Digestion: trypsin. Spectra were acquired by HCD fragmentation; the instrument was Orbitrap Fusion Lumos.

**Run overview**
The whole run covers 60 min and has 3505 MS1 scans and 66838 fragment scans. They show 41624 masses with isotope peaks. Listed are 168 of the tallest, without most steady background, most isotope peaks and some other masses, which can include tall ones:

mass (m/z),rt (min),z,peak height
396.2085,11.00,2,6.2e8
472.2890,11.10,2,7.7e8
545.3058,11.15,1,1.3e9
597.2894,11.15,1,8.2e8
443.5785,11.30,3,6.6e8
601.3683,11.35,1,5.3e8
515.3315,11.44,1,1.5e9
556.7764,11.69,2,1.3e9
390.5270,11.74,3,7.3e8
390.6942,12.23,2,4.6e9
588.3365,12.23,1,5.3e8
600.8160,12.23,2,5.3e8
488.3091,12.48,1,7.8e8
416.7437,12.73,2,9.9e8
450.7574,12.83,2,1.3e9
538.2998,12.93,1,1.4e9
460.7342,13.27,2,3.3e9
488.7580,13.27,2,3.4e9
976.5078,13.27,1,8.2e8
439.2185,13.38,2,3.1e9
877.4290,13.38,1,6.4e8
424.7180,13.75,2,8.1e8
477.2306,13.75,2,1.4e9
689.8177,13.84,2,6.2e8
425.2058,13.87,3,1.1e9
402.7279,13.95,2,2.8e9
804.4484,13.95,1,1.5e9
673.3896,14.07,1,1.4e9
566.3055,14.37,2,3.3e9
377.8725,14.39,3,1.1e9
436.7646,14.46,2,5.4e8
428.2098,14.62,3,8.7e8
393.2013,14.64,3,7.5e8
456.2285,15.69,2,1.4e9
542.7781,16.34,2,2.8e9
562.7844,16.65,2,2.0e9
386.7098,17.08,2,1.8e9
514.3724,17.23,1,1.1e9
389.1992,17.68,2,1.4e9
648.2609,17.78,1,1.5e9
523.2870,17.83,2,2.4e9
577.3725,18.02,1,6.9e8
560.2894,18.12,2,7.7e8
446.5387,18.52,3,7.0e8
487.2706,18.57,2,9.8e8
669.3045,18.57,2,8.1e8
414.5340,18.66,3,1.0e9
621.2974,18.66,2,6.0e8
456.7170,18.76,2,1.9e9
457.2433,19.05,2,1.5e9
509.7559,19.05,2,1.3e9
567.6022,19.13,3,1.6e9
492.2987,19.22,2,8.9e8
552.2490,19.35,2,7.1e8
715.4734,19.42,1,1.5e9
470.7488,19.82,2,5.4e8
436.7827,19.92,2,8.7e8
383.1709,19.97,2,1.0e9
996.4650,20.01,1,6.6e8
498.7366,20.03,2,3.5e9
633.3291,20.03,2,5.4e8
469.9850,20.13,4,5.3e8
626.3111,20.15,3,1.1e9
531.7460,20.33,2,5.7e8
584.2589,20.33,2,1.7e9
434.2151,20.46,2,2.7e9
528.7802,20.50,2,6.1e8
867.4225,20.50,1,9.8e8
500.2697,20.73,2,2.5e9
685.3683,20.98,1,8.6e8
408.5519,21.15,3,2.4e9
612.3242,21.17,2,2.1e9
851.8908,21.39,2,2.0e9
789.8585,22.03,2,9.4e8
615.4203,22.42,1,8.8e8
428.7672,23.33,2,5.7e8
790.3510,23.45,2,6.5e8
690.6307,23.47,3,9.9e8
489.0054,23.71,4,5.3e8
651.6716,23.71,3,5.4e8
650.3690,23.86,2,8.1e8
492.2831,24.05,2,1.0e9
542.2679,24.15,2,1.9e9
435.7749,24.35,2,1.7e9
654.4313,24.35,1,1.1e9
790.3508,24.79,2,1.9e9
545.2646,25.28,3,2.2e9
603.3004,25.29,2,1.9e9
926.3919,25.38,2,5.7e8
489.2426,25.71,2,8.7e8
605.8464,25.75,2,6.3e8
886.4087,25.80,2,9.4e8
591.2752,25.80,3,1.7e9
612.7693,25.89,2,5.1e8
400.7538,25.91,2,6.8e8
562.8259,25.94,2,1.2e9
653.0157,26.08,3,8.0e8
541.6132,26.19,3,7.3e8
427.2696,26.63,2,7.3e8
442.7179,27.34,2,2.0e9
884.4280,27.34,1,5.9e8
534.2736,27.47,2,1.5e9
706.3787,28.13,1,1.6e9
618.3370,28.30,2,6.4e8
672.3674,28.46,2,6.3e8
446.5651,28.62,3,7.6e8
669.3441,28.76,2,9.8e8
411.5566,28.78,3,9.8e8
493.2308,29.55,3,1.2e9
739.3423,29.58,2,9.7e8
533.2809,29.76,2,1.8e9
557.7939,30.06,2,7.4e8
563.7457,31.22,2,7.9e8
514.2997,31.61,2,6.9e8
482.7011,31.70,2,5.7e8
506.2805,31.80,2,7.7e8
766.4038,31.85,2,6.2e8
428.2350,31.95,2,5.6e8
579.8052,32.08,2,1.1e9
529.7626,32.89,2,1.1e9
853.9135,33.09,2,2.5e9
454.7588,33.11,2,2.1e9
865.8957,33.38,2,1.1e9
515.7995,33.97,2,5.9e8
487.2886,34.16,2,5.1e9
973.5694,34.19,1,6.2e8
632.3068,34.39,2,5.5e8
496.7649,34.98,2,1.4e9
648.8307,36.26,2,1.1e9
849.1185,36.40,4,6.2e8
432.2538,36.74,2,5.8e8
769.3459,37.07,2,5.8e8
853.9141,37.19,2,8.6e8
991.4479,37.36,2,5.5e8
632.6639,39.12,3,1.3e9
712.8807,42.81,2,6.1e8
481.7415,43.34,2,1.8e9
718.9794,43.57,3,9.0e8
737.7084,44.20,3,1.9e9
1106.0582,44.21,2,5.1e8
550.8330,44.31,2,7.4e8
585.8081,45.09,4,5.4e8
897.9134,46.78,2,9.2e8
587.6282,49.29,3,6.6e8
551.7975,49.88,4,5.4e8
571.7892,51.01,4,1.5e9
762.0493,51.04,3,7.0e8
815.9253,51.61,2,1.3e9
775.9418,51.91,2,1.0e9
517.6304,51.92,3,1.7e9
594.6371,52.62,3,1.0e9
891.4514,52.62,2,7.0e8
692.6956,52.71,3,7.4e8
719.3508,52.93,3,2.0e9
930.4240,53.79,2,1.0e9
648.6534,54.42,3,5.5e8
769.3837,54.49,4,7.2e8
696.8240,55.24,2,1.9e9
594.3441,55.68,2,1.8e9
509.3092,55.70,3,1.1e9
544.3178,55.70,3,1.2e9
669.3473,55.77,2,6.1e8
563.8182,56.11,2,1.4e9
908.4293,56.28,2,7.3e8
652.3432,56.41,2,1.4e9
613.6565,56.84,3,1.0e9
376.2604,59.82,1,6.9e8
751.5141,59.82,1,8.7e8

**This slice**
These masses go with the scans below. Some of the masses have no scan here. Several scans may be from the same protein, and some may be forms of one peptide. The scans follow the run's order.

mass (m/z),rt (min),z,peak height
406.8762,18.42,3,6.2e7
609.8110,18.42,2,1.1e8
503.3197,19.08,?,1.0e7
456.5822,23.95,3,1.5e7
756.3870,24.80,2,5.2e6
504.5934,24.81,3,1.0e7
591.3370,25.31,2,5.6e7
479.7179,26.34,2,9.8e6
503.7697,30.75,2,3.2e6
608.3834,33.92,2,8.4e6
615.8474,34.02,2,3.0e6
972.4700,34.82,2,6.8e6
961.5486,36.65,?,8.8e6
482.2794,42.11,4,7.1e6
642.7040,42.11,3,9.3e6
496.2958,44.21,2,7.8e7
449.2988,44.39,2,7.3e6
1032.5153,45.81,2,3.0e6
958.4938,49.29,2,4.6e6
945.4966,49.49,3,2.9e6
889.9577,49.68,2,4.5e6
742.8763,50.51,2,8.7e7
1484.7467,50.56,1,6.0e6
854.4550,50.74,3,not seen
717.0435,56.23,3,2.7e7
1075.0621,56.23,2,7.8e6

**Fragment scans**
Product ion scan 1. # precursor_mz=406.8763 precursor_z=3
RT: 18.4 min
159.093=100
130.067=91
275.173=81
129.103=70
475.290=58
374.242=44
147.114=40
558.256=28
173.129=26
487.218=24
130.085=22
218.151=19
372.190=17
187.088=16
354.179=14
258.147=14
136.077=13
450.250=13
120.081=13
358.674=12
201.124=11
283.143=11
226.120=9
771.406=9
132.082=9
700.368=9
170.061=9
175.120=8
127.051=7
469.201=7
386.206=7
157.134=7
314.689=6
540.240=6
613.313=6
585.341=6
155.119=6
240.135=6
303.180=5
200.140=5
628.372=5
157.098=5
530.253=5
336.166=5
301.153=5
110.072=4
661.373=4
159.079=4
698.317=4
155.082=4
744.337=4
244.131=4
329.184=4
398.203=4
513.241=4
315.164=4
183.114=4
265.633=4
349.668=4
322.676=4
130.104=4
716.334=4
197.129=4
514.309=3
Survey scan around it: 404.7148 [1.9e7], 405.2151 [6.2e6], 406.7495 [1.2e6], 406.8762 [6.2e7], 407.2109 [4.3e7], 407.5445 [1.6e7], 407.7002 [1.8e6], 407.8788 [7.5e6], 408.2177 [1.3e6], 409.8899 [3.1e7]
Matches:
#1 GDKADAWTVGAK | 0.99
Fragment assignments: 147.114 -> y1 | 218.151 -> y2 | 275.173 -> y3 | 374.242 -> y4 | 475.290 -> y5 | 661.373 -> y6 | 301.153 -> b3 | 372.190 -> b4 | 487.218 -> b5 | 558.256 -> b6 | 744.337 -> b7 | 129.103 -> y1-H2O | 130.085 -> y1-NH3 | 200.140 -> y2-H2O | 201.124 -> y2-NH3 | 258.147 -> y3-NH3 | 322.676 -> y6-NH3(2+) | 283.143 -> b3-H2O | 354.179 -> b4-H2O | 540.240 -> b6-H2O | 157.098 -> int. VG | 244.131 -> int. DK | 329.184 -> int. TVGA | 386.206 -> int. KADA | 159.093 -> imm W

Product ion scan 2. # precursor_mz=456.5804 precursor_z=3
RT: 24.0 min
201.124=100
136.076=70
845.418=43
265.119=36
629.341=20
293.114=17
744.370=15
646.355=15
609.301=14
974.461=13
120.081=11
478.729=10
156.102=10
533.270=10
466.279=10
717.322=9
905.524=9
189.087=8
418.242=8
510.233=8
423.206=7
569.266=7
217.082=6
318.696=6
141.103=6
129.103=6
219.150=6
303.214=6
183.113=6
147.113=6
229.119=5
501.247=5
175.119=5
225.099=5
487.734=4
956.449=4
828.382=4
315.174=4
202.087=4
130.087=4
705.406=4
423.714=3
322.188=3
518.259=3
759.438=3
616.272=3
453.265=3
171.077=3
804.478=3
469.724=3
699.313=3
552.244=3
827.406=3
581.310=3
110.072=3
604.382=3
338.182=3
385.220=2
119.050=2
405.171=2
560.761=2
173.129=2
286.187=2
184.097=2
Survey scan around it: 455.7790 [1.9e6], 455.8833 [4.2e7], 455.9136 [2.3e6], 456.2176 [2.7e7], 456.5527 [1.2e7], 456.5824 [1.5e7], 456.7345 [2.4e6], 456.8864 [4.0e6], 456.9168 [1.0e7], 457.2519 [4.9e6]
Matches:
#1 SHGIDVILDDRK | 0.90
Fragment assignments: 147.113 -> y1 | 303.214 -> y2 | 418.242 -> y3 | 533.270 -> y4 | 646.355 -> y5 | 759.438 -> y6 | 225.099 -> b2 | 510.233 -> b5 | 609.301 -> b6 | 129.103 -> y1-H2O | 130.087 -> y1-NH3 | 286.187 -> y2-NH3 | 581.310 -> a6 | 110.072 -> imm H
Likely also present: DIYETDYYRK (3+, m/z 455.88): 229.119 -> b2 | 466.279 -> y3 | 629.341 -> y4 | 744.370 -> y5 | 845.418 -> y6 | 974.461 -> y7

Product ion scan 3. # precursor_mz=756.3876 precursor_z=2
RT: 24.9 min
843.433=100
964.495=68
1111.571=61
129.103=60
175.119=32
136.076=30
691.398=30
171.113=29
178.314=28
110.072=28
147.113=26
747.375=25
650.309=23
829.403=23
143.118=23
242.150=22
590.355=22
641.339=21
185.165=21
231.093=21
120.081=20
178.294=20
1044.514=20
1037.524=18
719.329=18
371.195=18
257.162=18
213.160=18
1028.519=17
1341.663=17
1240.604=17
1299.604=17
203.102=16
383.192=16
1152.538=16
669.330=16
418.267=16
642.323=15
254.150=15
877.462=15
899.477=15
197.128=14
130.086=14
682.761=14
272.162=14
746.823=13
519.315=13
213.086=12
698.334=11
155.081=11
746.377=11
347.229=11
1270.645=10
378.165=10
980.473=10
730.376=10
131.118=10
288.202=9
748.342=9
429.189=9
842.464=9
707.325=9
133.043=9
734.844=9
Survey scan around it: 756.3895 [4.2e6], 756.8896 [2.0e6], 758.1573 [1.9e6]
Matches:
#1 IVFDGHPSQLNER | 0.99
Fragment assignments: 175.119 -> y1 | 746.377 -> y6 | 843.433 -> y7 | 1037.524 -> y9 | 1152.538 -> y10 | 1299.604 -> y11 | 650.309 -> y11(2+) | 213.160 -> b2 | 669.330 -> b6 | 641.339 -> y5-H2O | 642.323 -> y5-NH3 | 185.165 -> a2 | 747.375 -> prec-H2O(2+) | 110.072 -> imm H | 120.081 -> imm F

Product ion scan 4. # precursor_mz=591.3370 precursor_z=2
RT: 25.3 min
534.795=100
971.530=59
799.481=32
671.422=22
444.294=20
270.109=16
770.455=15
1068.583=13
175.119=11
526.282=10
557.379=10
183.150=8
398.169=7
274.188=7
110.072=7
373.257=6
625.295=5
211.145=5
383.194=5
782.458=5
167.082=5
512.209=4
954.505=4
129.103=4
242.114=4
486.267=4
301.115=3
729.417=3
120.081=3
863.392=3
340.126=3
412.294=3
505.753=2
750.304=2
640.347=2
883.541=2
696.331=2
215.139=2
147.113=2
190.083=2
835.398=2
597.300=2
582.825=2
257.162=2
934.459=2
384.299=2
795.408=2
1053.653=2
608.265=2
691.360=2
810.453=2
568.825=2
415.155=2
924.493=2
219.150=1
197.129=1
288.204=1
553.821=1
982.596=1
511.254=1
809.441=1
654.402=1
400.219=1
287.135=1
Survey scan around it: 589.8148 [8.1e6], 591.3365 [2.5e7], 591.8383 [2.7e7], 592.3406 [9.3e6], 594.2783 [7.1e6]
Matches:
#1 LPD(cam)QNIAVVR | 0.90
Fragment assignments: 175.119 -> y1 | 274.188 -> y2 | 373.257 -> y3 | 444.294 -> y4 | 557.379 -> y5 | 671.422 -> y6 | 799.481 -> y7 | 971.530 -> y8 | 486.267 -> y8(2+) | 1068.583 -> y9 | 534.795 -> y9(2+) | 211.145 -> b2 | 383.194 -> b3 | 511.254 -> b4 | 625.295 -> b5 | 257.162 -> y2-NH3 | 654.402 -> y6-NH3 | 782.458 -> y7-NH3 | 954.505 -> y8-NH3 | 526.282 -> y9-NH3(2+) | 608.265 -> b5-NH3 | 183.150 -> a2 | 597.300 -> a5 | 582.825 -> prec-NH3(2+) | 242.114 -> int. PD(cam)-CO | 270.109 -> int. PD(cam) | 301.115 -> int. D(cam)Q | 398.169 -> int. PD(cam)Q | 415.155 -> int. D(cam)QN | 512.209 -> int. PD(cam)QN | 696.331 -> int. PD(cam)QNIA

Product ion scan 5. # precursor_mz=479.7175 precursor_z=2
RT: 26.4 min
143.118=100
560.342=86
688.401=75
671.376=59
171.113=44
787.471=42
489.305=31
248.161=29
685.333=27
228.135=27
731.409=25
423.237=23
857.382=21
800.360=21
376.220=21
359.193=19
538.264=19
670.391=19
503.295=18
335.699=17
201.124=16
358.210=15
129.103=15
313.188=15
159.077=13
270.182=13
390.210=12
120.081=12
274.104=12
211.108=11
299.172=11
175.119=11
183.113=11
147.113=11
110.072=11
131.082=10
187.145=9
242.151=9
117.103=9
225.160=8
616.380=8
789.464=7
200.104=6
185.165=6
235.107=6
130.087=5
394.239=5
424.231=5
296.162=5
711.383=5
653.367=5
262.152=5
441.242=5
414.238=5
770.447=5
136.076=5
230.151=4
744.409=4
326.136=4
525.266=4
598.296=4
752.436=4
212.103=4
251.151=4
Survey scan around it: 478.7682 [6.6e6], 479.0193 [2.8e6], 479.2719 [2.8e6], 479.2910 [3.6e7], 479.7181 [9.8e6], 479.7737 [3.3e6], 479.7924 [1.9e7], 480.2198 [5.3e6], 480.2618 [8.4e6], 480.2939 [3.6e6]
Matches:
#1 TGDFDTFR | 0.99
Fragment assignments: 175.119 -> y1 | 423.237 -> y3 | 538.264 -> y4 | 685.333 -> y5 | 800.360 -> y6 | 857.382 -> y7 | 159.077 -> b2 | 274.104 -> b3 | 131.082 -> a2 | 120.081 -> imm F

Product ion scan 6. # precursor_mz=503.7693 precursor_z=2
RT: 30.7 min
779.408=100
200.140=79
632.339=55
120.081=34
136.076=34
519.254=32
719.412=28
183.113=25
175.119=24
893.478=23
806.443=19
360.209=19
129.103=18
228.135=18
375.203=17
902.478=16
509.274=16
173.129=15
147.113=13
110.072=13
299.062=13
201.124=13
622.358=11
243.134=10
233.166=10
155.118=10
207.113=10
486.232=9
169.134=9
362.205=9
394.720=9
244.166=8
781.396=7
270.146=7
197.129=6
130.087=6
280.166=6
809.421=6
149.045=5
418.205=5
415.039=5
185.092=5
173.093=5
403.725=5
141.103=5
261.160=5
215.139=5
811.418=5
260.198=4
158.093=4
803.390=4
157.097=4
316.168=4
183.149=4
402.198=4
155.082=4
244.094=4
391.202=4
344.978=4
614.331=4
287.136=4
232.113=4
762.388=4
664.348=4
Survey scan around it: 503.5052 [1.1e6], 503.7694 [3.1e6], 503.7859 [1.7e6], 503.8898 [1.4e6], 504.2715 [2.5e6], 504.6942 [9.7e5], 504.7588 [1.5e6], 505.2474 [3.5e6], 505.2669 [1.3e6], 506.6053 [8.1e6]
Matches:
#1 NLFLTNER | 0.98
Fragment assignments: 175.119 -> y1 | 418.205 -> y3 | 519.254 -> y4 | 632.339 -> y5 | 779.408 -> y6 | 228.135 -> b2 | 375.203 -> b3 | 158.093 -> y1-NH3 | 287.136 -> y2-NH3 | 614.331 -> y5-H2O | 200.140 -> a2 | 197.129 -> int. LT-H2O | 215.139 -> int. LT | 233.166 -> int. LF-CO | 244.094 -> int. NE | 261.160 -> int. LF | 120.081 -> imm F
Likely also present: ISSPLFNTK (2+, m/z 503.78): 147.113 -> y1 | 201.124 -> b2 | 362.205 -> y3 | 509.274 -> y4 | 622.358 -> y5 | 719.412 -> y6 | 806.443 -> y7 | 893.478 -> y8

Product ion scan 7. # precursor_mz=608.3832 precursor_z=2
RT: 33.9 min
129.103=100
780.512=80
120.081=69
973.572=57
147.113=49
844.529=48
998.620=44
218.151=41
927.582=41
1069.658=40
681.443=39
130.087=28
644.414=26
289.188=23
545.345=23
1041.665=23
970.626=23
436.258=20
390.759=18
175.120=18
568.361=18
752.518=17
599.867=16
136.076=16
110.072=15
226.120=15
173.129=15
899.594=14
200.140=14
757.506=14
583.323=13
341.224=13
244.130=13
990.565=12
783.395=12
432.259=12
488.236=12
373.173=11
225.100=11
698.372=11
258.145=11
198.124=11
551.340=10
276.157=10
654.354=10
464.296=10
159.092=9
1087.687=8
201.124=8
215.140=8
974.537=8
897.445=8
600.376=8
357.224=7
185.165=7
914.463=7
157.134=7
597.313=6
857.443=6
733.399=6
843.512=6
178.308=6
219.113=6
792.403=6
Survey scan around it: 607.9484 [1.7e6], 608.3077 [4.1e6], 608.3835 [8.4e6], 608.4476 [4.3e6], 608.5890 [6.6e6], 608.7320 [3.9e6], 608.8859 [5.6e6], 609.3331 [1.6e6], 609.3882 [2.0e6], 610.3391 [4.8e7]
Matches:
#1 RLVQALVFAAK | 0.99
Fragment assignments: 147.113 -> y1 | 218.151 -> y2 | 289.188 -> y3 | 436.258 -> y4 | 568.361 -> b5 | 681.443 -> b6 | 341.224 -> b6(2+) | 780.512 -> b7 | 390.759 -> b7(2+) | 927.582 -> b8 | 464.296 -> b8(2+) | 998.620 -> b9 | 1069.658 -> b10 | 129.103 -> y1-H2O | 130.087 -> y1-NH3 | 200.140 -> y2-H2O | 201.124 -> y2-NH3 | 752.518 -> a7 | 970.626 -> a9 | 1041.665 -> a10 | 599.867 -> prec-NH3(2+) | 219.113 -> int. FA | 120.081 -> imm F

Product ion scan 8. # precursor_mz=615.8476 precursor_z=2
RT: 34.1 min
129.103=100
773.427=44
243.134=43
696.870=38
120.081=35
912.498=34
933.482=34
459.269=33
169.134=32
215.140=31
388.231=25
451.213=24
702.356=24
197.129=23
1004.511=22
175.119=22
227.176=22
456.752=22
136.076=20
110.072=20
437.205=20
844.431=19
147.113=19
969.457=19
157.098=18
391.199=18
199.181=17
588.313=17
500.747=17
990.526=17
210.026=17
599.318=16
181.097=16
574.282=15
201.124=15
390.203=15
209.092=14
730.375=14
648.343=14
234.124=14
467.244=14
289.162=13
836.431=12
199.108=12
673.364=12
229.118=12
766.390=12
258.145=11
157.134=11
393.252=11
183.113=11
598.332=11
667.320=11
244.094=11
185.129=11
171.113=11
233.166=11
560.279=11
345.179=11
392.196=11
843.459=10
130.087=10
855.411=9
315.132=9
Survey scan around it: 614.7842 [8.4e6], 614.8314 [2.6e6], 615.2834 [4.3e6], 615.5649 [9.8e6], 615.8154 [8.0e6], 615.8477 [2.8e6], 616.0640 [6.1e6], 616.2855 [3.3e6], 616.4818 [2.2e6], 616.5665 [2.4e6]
Matches:
#1 ILAPYINEAAR | 0.90
Fragment assignments: 175.119 -> y1 | 560.279 -> y5 | 673.364 -> y6 | 836.431 -> y7 | 933.482 -> y8 | 467.244 -> y8(2+) | 1004.511 -> y9 | 227.176 -> b2 | 199.181 -> a2 | 136.076 -> imm Y

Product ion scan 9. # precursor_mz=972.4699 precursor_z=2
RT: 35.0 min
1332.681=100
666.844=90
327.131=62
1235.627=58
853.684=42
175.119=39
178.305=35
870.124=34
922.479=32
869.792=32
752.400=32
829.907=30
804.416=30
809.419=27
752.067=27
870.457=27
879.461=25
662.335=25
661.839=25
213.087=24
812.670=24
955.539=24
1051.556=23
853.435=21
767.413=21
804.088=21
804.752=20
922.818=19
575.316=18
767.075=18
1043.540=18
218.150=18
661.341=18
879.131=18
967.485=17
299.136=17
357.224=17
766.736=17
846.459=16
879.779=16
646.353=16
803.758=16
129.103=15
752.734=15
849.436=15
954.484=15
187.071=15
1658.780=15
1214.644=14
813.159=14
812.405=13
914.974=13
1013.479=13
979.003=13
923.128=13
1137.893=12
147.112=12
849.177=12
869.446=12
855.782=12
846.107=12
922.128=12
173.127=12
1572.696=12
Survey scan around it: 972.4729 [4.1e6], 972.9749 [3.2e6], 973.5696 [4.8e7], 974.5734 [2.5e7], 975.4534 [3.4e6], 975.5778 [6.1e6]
Matches:
#1 DAVPDNPPSEIYATAQQK | 0.99
Fragment assignments: 147.112 -> y1 | 575.316 -> y5 | 646.353 -> y6 | 809.419 -> y7 | 1235.627 -> y11 | 1332.681 -> y12 | 666.844 -> y12(2+) | 829.907 -> y15(2+) | 187.071 -> b2 | 129.103 -> y1-H2O | 327.131 -> int. PDN

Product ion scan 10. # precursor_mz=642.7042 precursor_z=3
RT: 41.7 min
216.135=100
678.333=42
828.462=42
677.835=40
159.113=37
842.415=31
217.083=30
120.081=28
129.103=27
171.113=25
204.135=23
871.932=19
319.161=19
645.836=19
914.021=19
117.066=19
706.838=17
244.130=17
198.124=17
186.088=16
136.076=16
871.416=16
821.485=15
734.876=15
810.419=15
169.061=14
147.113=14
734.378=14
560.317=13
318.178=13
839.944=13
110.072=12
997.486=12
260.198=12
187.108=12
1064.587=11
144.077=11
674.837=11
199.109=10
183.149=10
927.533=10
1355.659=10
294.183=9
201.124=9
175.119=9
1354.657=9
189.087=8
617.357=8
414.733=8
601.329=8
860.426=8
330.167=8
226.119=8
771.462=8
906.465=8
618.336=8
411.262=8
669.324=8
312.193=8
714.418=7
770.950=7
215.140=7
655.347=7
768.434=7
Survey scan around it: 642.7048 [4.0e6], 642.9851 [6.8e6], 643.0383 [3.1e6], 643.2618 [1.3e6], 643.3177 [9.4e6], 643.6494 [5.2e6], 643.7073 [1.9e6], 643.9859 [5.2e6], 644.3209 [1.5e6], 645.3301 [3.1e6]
Matches:
#1 VGQTLLLHHVPNILSER | 0.99
Fragment assignments: 175.119 -> y1 | 617.357 -> y5 | 828.462 -> y7 | 414.733 -> y7(2+) | 927.533 -> y8 | 1064.587 -> y9 | 601.329 -> y10(2+) | 714.418 -> y12(2+) | 770.950 -> y13(2+) | 821.485 -> y14(2+) | 914.021 -> y16(2+) | 244.130 -> y4-NH3(2+) | 129.103 -> a2 | 110.072 -> imm H

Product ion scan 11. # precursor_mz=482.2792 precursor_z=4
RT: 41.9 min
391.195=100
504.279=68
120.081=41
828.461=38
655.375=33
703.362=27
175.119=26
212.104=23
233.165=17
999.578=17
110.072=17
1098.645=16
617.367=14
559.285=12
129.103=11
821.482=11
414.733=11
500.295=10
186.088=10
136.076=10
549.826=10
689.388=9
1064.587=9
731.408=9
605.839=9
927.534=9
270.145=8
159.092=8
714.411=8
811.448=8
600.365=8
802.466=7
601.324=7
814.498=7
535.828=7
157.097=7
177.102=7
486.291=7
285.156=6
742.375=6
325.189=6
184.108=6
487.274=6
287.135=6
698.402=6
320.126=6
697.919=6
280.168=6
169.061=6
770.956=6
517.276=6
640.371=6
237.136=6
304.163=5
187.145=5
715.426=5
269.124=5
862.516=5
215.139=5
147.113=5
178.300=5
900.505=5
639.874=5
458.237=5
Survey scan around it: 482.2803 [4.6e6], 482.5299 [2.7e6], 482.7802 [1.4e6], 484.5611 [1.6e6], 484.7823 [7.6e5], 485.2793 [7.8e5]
The same neutral mass as scan 10, in a different charge state and at about the same time. Shared peaks include scan 10's y7, y7(2+), y8, y9, y10(2+), y12(2+), y13(2+) and y14(2+).
Matches:
#1 VGQTLLLHHVPNILSER | 0.99
Fragment assignments: 175.119 -> y1 | 304.163 -> y2 | 391.195 -> y3 | 504.279 -> y4 | 617.367 -> y5 | 731.408 -> y6 | 828.461 -> y7 | 414.733 -> y7(2+) | 927.534 -> y8 | 1064.587 -> y9 | 601.324 -> y10(2+) | 714.411 -> y12(2+) | 770.956 -> y13(2+) | 821.482 -> y14(2+) | 157.097 -> b2 | 285.156 -> b3 | 862.516 -> b8 | 999.578 -> b9 | 500.295 -> b9(2+) | 1098.645 -> b10 | 549.826 -> b10(2+) | 655.375 -> b12(2+) | 287.135 -> y2-NH3 | 129.103 -> a2 | 184.108 -> int. PN-CO | 186.088 -> int. GQ | 187.145 -> int. TL-CO | 212.104 -> int. PN | 215.139 -> int. TL | 237.136 -> int. HV | 325.189 -> int. PNI | 110.072 -> imm H

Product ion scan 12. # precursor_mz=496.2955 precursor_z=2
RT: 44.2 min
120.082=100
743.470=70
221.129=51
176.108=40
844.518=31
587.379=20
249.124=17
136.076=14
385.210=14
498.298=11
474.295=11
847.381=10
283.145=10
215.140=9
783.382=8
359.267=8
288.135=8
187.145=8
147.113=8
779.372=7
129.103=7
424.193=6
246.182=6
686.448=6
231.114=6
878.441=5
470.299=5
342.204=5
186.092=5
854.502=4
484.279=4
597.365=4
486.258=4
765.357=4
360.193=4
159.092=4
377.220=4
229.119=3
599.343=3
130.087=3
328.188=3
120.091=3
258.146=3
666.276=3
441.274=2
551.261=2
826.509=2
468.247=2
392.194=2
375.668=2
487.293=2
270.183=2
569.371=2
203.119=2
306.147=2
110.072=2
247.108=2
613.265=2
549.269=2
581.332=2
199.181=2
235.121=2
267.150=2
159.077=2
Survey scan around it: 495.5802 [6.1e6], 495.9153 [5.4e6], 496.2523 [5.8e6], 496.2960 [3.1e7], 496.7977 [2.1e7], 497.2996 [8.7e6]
Matches: not identified

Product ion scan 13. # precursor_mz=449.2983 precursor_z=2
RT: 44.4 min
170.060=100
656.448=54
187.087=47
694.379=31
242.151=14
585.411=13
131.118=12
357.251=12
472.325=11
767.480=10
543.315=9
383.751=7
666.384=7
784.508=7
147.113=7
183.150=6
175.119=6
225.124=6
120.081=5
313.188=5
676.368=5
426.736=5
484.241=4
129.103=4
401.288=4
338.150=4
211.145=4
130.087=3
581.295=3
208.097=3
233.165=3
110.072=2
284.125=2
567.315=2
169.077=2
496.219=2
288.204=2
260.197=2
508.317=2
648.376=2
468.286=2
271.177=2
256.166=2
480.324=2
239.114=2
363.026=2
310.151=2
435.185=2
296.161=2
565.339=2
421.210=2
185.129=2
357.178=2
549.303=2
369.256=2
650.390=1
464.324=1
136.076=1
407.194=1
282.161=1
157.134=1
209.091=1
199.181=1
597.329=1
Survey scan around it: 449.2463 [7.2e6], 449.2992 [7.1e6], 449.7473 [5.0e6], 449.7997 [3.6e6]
Matches:
#1 LQALALLR | 0.99
Fragment assignments: 175.119 -> y1 | 288.204 -> y2 | 401.288 -> y3 | 472.325 -> y4 | 585.411 -> y5 | 656.448 -> y6 | 784.508 -> y7 | 242.151 -> b2 | 313.188 -> b3 | 271.177 -> y2-NH3 | 767.480 -> y7-NH3 | 225.124 -> b2-NH3 | 296.161 -> b3-NH3 | 256.166 -> int. ALA

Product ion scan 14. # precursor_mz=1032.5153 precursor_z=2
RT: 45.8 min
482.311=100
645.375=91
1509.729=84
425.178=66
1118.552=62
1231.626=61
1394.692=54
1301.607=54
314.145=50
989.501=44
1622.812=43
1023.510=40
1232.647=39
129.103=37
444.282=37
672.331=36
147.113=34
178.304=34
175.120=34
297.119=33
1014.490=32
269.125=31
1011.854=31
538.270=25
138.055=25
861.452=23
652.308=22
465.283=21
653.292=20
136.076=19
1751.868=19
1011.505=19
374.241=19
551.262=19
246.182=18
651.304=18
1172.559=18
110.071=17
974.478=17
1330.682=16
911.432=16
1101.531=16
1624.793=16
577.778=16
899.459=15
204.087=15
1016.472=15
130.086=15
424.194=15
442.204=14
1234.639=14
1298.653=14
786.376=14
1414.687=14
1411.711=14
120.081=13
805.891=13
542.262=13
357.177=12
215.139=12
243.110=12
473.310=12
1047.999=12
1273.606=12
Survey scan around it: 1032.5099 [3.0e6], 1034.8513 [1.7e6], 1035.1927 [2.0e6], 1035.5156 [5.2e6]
Matches:
#1 QGGAQIDYLEQTDYPPLR | 0.90
Fragment assignments: 175.120 -> y1 | 482.311 -> y4 | 645.375 -> y5 | 861.452 -> y7 | 989.501 -> y8 | 1118.552 -> y9 | 1231.626 -> y10 | 1394.692 -> y11 | 1509.729 -> y12 | 1622.812 -> y13 | 243.110 -> b3 | 314.145 -> b4 | 442.204 -> b5 | 465.283 -> y4-NH3 | 1101.531 -> y9-NH3 | 551.262 -> y9-NH3(2+) | 297.119 -> b4-NH3 | 424.194 -> b5-H2O | 425.178 -> b5-NH3 | 538.270 -> b6-NH3 | 652.308 -> b7-H2O | 653.292 -> b7-NH3 | 1023.510 -> prec-H2O(2+) | 357.177 -> int. QID | 136.076 -> imm Y

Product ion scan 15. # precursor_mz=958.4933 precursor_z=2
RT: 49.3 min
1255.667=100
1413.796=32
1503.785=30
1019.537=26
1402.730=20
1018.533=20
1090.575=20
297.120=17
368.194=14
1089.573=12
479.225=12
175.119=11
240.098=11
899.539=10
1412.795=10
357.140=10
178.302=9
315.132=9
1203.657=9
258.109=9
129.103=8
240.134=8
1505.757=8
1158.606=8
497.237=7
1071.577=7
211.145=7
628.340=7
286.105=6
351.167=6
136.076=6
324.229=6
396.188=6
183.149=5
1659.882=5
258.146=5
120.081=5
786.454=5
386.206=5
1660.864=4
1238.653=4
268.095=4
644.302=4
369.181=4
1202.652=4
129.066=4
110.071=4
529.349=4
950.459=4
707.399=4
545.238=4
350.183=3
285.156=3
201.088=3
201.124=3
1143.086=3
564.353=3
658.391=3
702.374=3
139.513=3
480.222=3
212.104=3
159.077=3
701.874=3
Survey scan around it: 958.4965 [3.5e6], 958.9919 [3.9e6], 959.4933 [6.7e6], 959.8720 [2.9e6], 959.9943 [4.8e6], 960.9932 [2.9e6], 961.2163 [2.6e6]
Matches: unassigned

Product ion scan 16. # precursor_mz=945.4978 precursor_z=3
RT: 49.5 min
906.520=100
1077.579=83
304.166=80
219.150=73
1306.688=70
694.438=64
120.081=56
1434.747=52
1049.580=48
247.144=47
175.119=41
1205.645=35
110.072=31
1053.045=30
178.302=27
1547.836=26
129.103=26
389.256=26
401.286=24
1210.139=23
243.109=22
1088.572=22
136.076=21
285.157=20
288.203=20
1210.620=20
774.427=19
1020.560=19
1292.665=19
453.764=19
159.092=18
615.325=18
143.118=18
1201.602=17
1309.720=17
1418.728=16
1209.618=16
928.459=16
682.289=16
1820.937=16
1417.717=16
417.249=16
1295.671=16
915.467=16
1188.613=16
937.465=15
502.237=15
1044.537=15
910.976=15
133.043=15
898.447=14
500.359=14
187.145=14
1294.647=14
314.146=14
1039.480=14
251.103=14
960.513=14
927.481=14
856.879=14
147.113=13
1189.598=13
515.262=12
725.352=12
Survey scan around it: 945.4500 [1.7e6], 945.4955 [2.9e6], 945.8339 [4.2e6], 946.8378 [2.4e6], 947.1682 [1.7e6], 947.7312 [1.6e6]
Matches:
#1 FVGINQAGQVC(cam)LLQTQGNPDGHVILR | 0.99
Fragment assignments: 175.119 -> y1 | 288.203 -> y2 | 401.286 -> y3 | 500.359 -> y4 | 694.438 -> y6 | 906.520 -> y8 | 453.764 -> y8(2+) | 1020.560 -> y9 | 1077.579 -> y10 | 1205.645 -> y11 | 1306.688 -> y12 | 1434.747 -> y13 | 1547.836 -> y14 | 774.427 -> y14(2+) | 1820.937 -> y16 | 910.976 -> y16(2+) | 960.513 -> y17(2+) | 1053.045 -> y19(2+) | 1088.572 -> y20(2+) | 1209.618 -> y22(2+) | 247.144 -> b2 | 304.166 -> b3 | 417.249 -> b4 | 915.467 -> b9 | 1188.613 -> y11-NH3 | 1417.717 -> y13-NH3 | 1044.537 -> y19-NH3(2+) | 898.447 -> b9-NH3 | 219.150 -> a2 | 389.256 -> a4 | 243.109 -> int. NQ | 285.157 -> int. GIN | 314.146 -> int. NQA | 515.262 -> int. C(cam)LLQ | 110.072 -> imm H | 120.081 -> imm F | 133.043 -> imm C(cam) | 1418.728 -> y13-NH3 13C

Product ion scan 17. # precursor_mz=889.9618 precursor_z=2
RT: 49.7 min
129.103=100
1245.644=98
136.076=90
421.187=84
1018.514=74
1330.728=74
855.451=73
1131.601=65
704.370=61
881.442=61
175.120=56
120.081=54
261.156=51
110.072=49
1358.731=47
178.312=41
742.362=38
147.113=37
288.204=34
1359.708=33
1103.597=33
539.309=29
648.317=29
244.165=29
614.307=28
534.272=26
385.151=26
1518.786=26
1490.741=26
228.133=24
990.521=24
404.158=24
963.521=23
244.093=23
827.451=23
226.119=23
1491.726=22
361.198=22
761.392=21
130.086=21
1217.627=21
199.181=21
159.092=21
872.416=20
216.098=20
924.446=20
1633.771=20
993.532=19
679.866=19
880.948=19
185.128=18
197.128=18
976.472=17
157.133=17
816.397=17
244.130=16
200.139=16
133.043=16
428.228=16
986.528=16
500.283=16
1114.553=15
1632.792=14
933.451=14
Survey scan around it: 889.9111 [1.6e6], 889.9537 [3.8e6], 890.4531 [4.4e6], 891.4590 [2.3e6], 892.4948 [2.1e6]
Matches:
#1 RAWAEQLYLNIC(cam)NK | 0.90
Fragment assignments: 147.113 -> y1 | 261.156 -> y2 | 421.187 -> y3 | 534.272 -> y4 | 648.317 -> y5 | 761.392 -> y6 | 614.307 -> b5 | 742.362 -> b6 | 855.451 -> b7 | 428.228 -> b7(2+) | 1018.514 -> b8 | 1131.601 -> b9 | 1245.644 -> b10 | 1358.731 -> b11 | 679.866 -> b11(2+) | 1632.792 -> b13 | 129.103 -> y1-H2O | 130.086 -> y1-NH3 | 244.130 -> y2-NH3 | 404.158 -> y3-NH3 | 1114.553 -> b9-NH3 | 827.451 -> a7 | 990.521 -> a8 | 1103.597 -> a9 | 1330.728 -> a11 | 880.948 -> prec-H2O(2+) | 881.442 -> prec-NH3(2+) | 200.139 -> int. LN-CO | 228.133 -> int. LN | 133.043 -> imm C(cam) | 136.076 -> imm Y | 159.092 -> imm W

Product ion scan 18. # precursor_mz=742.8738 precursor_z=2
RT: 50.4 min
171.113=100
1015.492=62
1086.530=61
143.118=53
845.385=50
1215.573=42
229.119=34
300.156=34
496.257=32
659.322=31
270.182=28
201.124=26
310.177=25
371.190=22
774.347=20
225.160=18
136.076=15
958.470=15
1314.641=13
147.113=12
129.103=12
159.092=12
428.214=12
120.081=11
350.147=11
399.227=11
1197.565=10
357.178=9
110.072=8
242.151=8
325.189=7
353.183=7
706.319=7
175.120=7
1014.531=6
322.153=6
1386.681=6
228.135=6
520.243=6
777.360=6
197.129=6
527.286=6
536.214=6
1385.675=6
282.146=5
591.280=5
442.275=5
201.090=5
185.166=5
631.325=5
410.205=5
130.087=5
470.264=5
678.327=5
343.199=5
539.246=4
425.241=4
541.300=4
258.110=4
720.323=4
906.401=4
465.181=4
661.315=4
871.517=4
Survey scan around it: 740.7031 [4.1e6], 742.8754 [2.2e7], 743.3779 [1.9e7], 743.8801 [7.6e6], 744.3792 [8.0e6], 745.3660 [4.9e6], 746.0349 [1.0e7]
Matches:
#1 VAVEAGIADYWYK | 0.99
Fragment assignments: 147.113 -> y1 | 310.177 -> y2 | 496.257 -> y3 | 659.322 -> y4 | 774.347 -> y5 | 845.385 -> y6 | 958.470 -> y7 | 1015.492 -> y8 | 1086.530 -> y9 | 1215.573 -> y10 | 1314.641 -> y11 | 1385.675 -> y12 | 171.113 -> b2 | 270.182 -> b3 | 399.227 -> b4 | 470.264 -> b5 | 527.286 -> b6 | 129.103 -> y1-H2O | 130.087 -> y1-NH3 | 1197.565 -> y10-H2O | 143.118 -> a2 | 201.090 -> int. EA | 201.124 -> int. VE-CO | 229.119 -> int. VE | 242.151 -> int. AGI | 258.110 -> int. EAG | 282.146 -> int. AVE-H2O | 300.156 -> int. AVE | 357.178 -> int. VEAG | 465.181 -> int. DYW | 536.214 -> int. ADYW | 136.076 -> imm Y | 159.092 -> imm W | 1386.681 -> y12 13C

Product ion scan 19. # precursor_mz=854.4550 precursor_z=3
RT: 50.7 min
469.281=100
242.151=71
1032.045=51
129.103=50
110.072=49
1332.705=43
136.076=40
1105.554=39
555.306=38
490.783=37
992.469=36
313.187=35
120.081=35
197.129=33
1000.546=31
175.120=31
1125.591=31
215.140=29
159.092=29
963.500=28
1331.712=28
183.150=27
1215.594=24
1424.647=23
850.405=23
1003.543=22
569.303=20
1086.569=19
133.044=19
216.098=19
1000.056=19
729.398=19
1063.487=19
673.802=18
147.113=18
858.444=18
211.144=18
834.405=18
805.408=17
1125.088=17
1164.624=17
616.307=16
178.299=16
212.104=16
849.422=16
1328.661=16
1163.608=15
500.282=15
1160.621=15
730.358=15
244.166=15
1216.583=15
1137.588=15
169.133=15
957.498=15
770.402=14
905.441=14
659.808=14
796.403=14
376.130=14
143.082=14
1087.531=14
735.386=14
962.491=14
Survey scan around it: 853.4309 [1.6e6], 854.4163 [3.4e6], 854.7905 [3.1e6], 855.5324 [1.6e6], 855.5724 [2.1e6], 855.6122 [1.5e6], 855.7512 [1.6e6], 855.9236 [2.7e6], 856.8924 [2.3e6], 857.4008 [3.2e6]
Matches: not identified

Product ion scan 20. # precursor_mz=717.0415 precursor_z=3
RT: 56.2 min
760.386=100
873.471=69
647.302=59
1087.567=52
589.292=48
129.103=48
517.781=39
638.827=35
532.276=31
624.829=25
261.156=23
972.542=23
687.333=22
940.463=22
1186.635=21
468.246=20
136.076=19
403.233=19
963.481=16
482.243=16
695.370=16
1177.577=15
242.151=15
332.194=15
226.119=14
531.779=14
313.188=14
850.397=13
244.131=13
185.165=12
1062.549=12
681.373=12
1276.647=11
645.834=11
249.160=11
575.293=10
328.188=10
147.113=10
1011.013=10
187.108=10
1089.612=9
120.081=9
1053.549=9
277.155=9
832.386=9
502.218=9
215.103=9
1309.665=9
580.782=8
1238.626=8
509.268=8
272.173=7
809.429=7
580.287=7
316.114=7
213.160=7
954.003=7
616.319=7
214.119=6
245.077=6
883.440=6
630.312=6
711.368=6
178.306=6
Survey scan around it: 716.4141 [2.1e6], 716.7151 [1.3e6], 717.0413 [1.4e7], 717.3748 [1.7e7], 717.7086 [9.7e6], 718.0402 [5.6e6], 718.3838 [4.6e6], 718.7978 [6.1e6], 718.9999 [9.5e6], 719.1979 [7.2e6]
Matches:
#1 KDEEGKYLVDVILDEAANK | 0.99
Fragment assignments: 147.113 -> y1 | 261.156 -> y2 | 332.194 -> y3 | 403.233 -> y4 | 532.276 -> y5 | 647.302 -> y6 | 760.386 -> y7 | 873.471 -> y8 | 972.542 -> y9 | 1087.567 -> y10 | 1186.635 -> y11 | 1011.013 -> y18(2+) | 244.131 -> b2 | 502.218 -> b4 | 687.333 -> b6 | 850.397 -> b7 | 963.481 -> b8 | 482.243 -> b8(2+) | 1062.549 -> b9 | 531.779 -> b9(2+) | 1177.577 -> b10 | 589.292 -> b10(2+) | 1276.647 -> b11 | 638.827 -> b11(2+) | 695.370 -> b12(2+) | 809.429 -> b14(2+) | 129.103 -> y1-H2O | 226.119 -> b2-H2O | 832.386 -> b7-H2O | 580.287 -> b10-H2O(2+) | 580.782 -> b10-NH3(2+) | 630.312 -> b11-NH3(2+) | 711.368 -> prec-NH3(3+) | 185.165 -> int. LV-CO | 187.108 -> int. VD-CO | 213.160 -> int. LV | 215.103 -> int. VD | 245.077 -> int. DE | 249.160 -> int. YL-CO | 277.155 -> int. YL | 316.114 -> int. EEG | 328.188 -> int. LVD | 136.076 -> imm Y

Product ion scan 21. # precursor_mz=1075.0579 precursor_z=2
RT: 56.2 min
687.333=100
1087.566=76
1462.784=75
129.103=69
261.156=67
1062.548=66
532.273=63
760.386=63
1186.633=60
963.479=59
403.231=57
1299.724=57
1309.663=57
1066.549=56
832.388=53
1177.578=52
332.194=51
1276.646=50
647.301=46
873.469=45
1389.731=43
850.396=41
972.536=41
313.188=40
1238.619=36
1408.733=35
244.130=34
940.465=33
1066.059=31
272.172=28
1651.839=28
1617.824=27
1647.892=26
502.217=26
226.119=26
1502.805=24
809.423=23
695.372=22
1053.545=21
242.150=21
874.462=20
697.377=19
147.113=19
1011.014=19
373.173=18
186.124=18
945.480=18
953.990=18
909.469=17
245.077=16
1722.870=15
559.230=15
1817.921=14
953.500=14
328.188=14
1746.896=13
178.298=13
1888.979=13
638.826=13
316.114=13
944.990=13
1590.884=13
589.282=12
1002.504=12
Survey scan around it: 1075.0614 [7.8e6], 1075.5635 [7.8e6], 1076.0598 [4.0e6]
Same neutral mass as scan 20, at another charge and at about the same time. The peaks in common include that scan's y5, y6, y7, y8, y9, y10, y11 and y18(2+).
Matches:
#1 KDEEGKYLVDVILDEAANK | 0.99
Fragment assignments: 147.113 -> y1 | 261.156 -> y2 | 332.194 -> y3 | 403.231 -> y4 | 532.273 -> y5 | 647.301 -> y6 | 760.386 -> y7 | 873.469 -> y8 | 972.536 -> y9 | 1087.566 -> y10 | 1186.633 -> y11 | 1299.724 -> y12 | 1462.784 -> y13 | 1590.884 -> y14 | 1647.892 -> y15 | 953.500 -> y17(2+) | 1011.014 -> y18(2+) | 244.130 -> b2 | 373.173 -> b3 | 502.217 -> b4 | 687.333 -> b6 | 850.396 -> b7 | 963.479 -> b8 | 1062.548 -> b9 | 1177.578 -> b10 | 1276.646 -> b11 | 638.826 -> b11(2+) | 1389.731 -> b12 | 695.372 -> b12(2+) | 1502.805 -> b13 | 809.423 -> b14(2+) | 1746.896 -> b15 | 1817.921 -> b16 | 909.469 -> b16(2+) | 944.990 -> b17(2+) | 129.103 -> y1-H2O | 1002.504 -> y18-NH3(2+) | 226.119 -> b2-H2O | 832.388 -> b7-H2O | 945.480 -> b8-H2O | 1066.059 -> prec-H2O(2+) | 1066.549 -> prec-NH3(2+) | 186.124 -> int. GK | 245.077 -> int. DE | 316.114 -> int. EEG | 328.188 -> int. LVD

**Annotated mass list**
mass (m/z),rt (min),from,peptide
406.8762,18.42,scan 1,GDKADAWTVGAK
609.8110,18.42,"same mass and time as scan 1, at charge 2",GDKADAWTVGAK
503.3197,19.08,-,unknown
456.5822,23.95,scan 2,SHGIDVILDDRK
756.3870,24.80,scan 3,IVFDGHPSQLNER
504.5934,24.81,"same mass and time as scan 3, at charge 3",IVFDGHPSQLNER
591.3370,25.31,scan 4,LPD(cam)QNIAVVR
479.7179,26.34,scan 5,TGDFDTFR
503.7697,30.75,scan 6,NLFLTNER
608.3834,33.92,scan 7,RLVQALVFAAK
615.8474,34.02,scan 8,ILAPYINEAAR
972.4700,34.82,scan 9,DAVPDNPPSEIYATAQQK
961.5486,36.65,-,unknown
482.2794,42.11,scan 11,VGQTLLLHHVPNILSER
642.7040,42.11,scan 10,VGQTLLLHHVPNILSER
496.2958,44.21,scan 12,unknown
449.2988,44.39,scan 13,LQALALLR
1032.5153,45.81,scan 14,QGGAQIDYLEQTDYPPLR
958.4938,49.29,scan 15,unknown
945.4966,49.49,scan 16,FVGINQAGQVC(cam)LLQTQGNPDGHVILR
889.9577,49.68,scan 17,RAWAEQLYLNIC(cam)NK
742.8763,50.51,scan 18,VAVEAGIADYWYK
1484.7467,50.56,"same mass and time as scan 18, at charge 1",VAVEAGIADYWYK
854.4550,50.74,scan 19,unknown
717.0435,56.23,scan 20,KDEEGKYLVDVILDEAANK
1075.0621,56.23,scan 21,KDEEGKYLVDVILDEAANK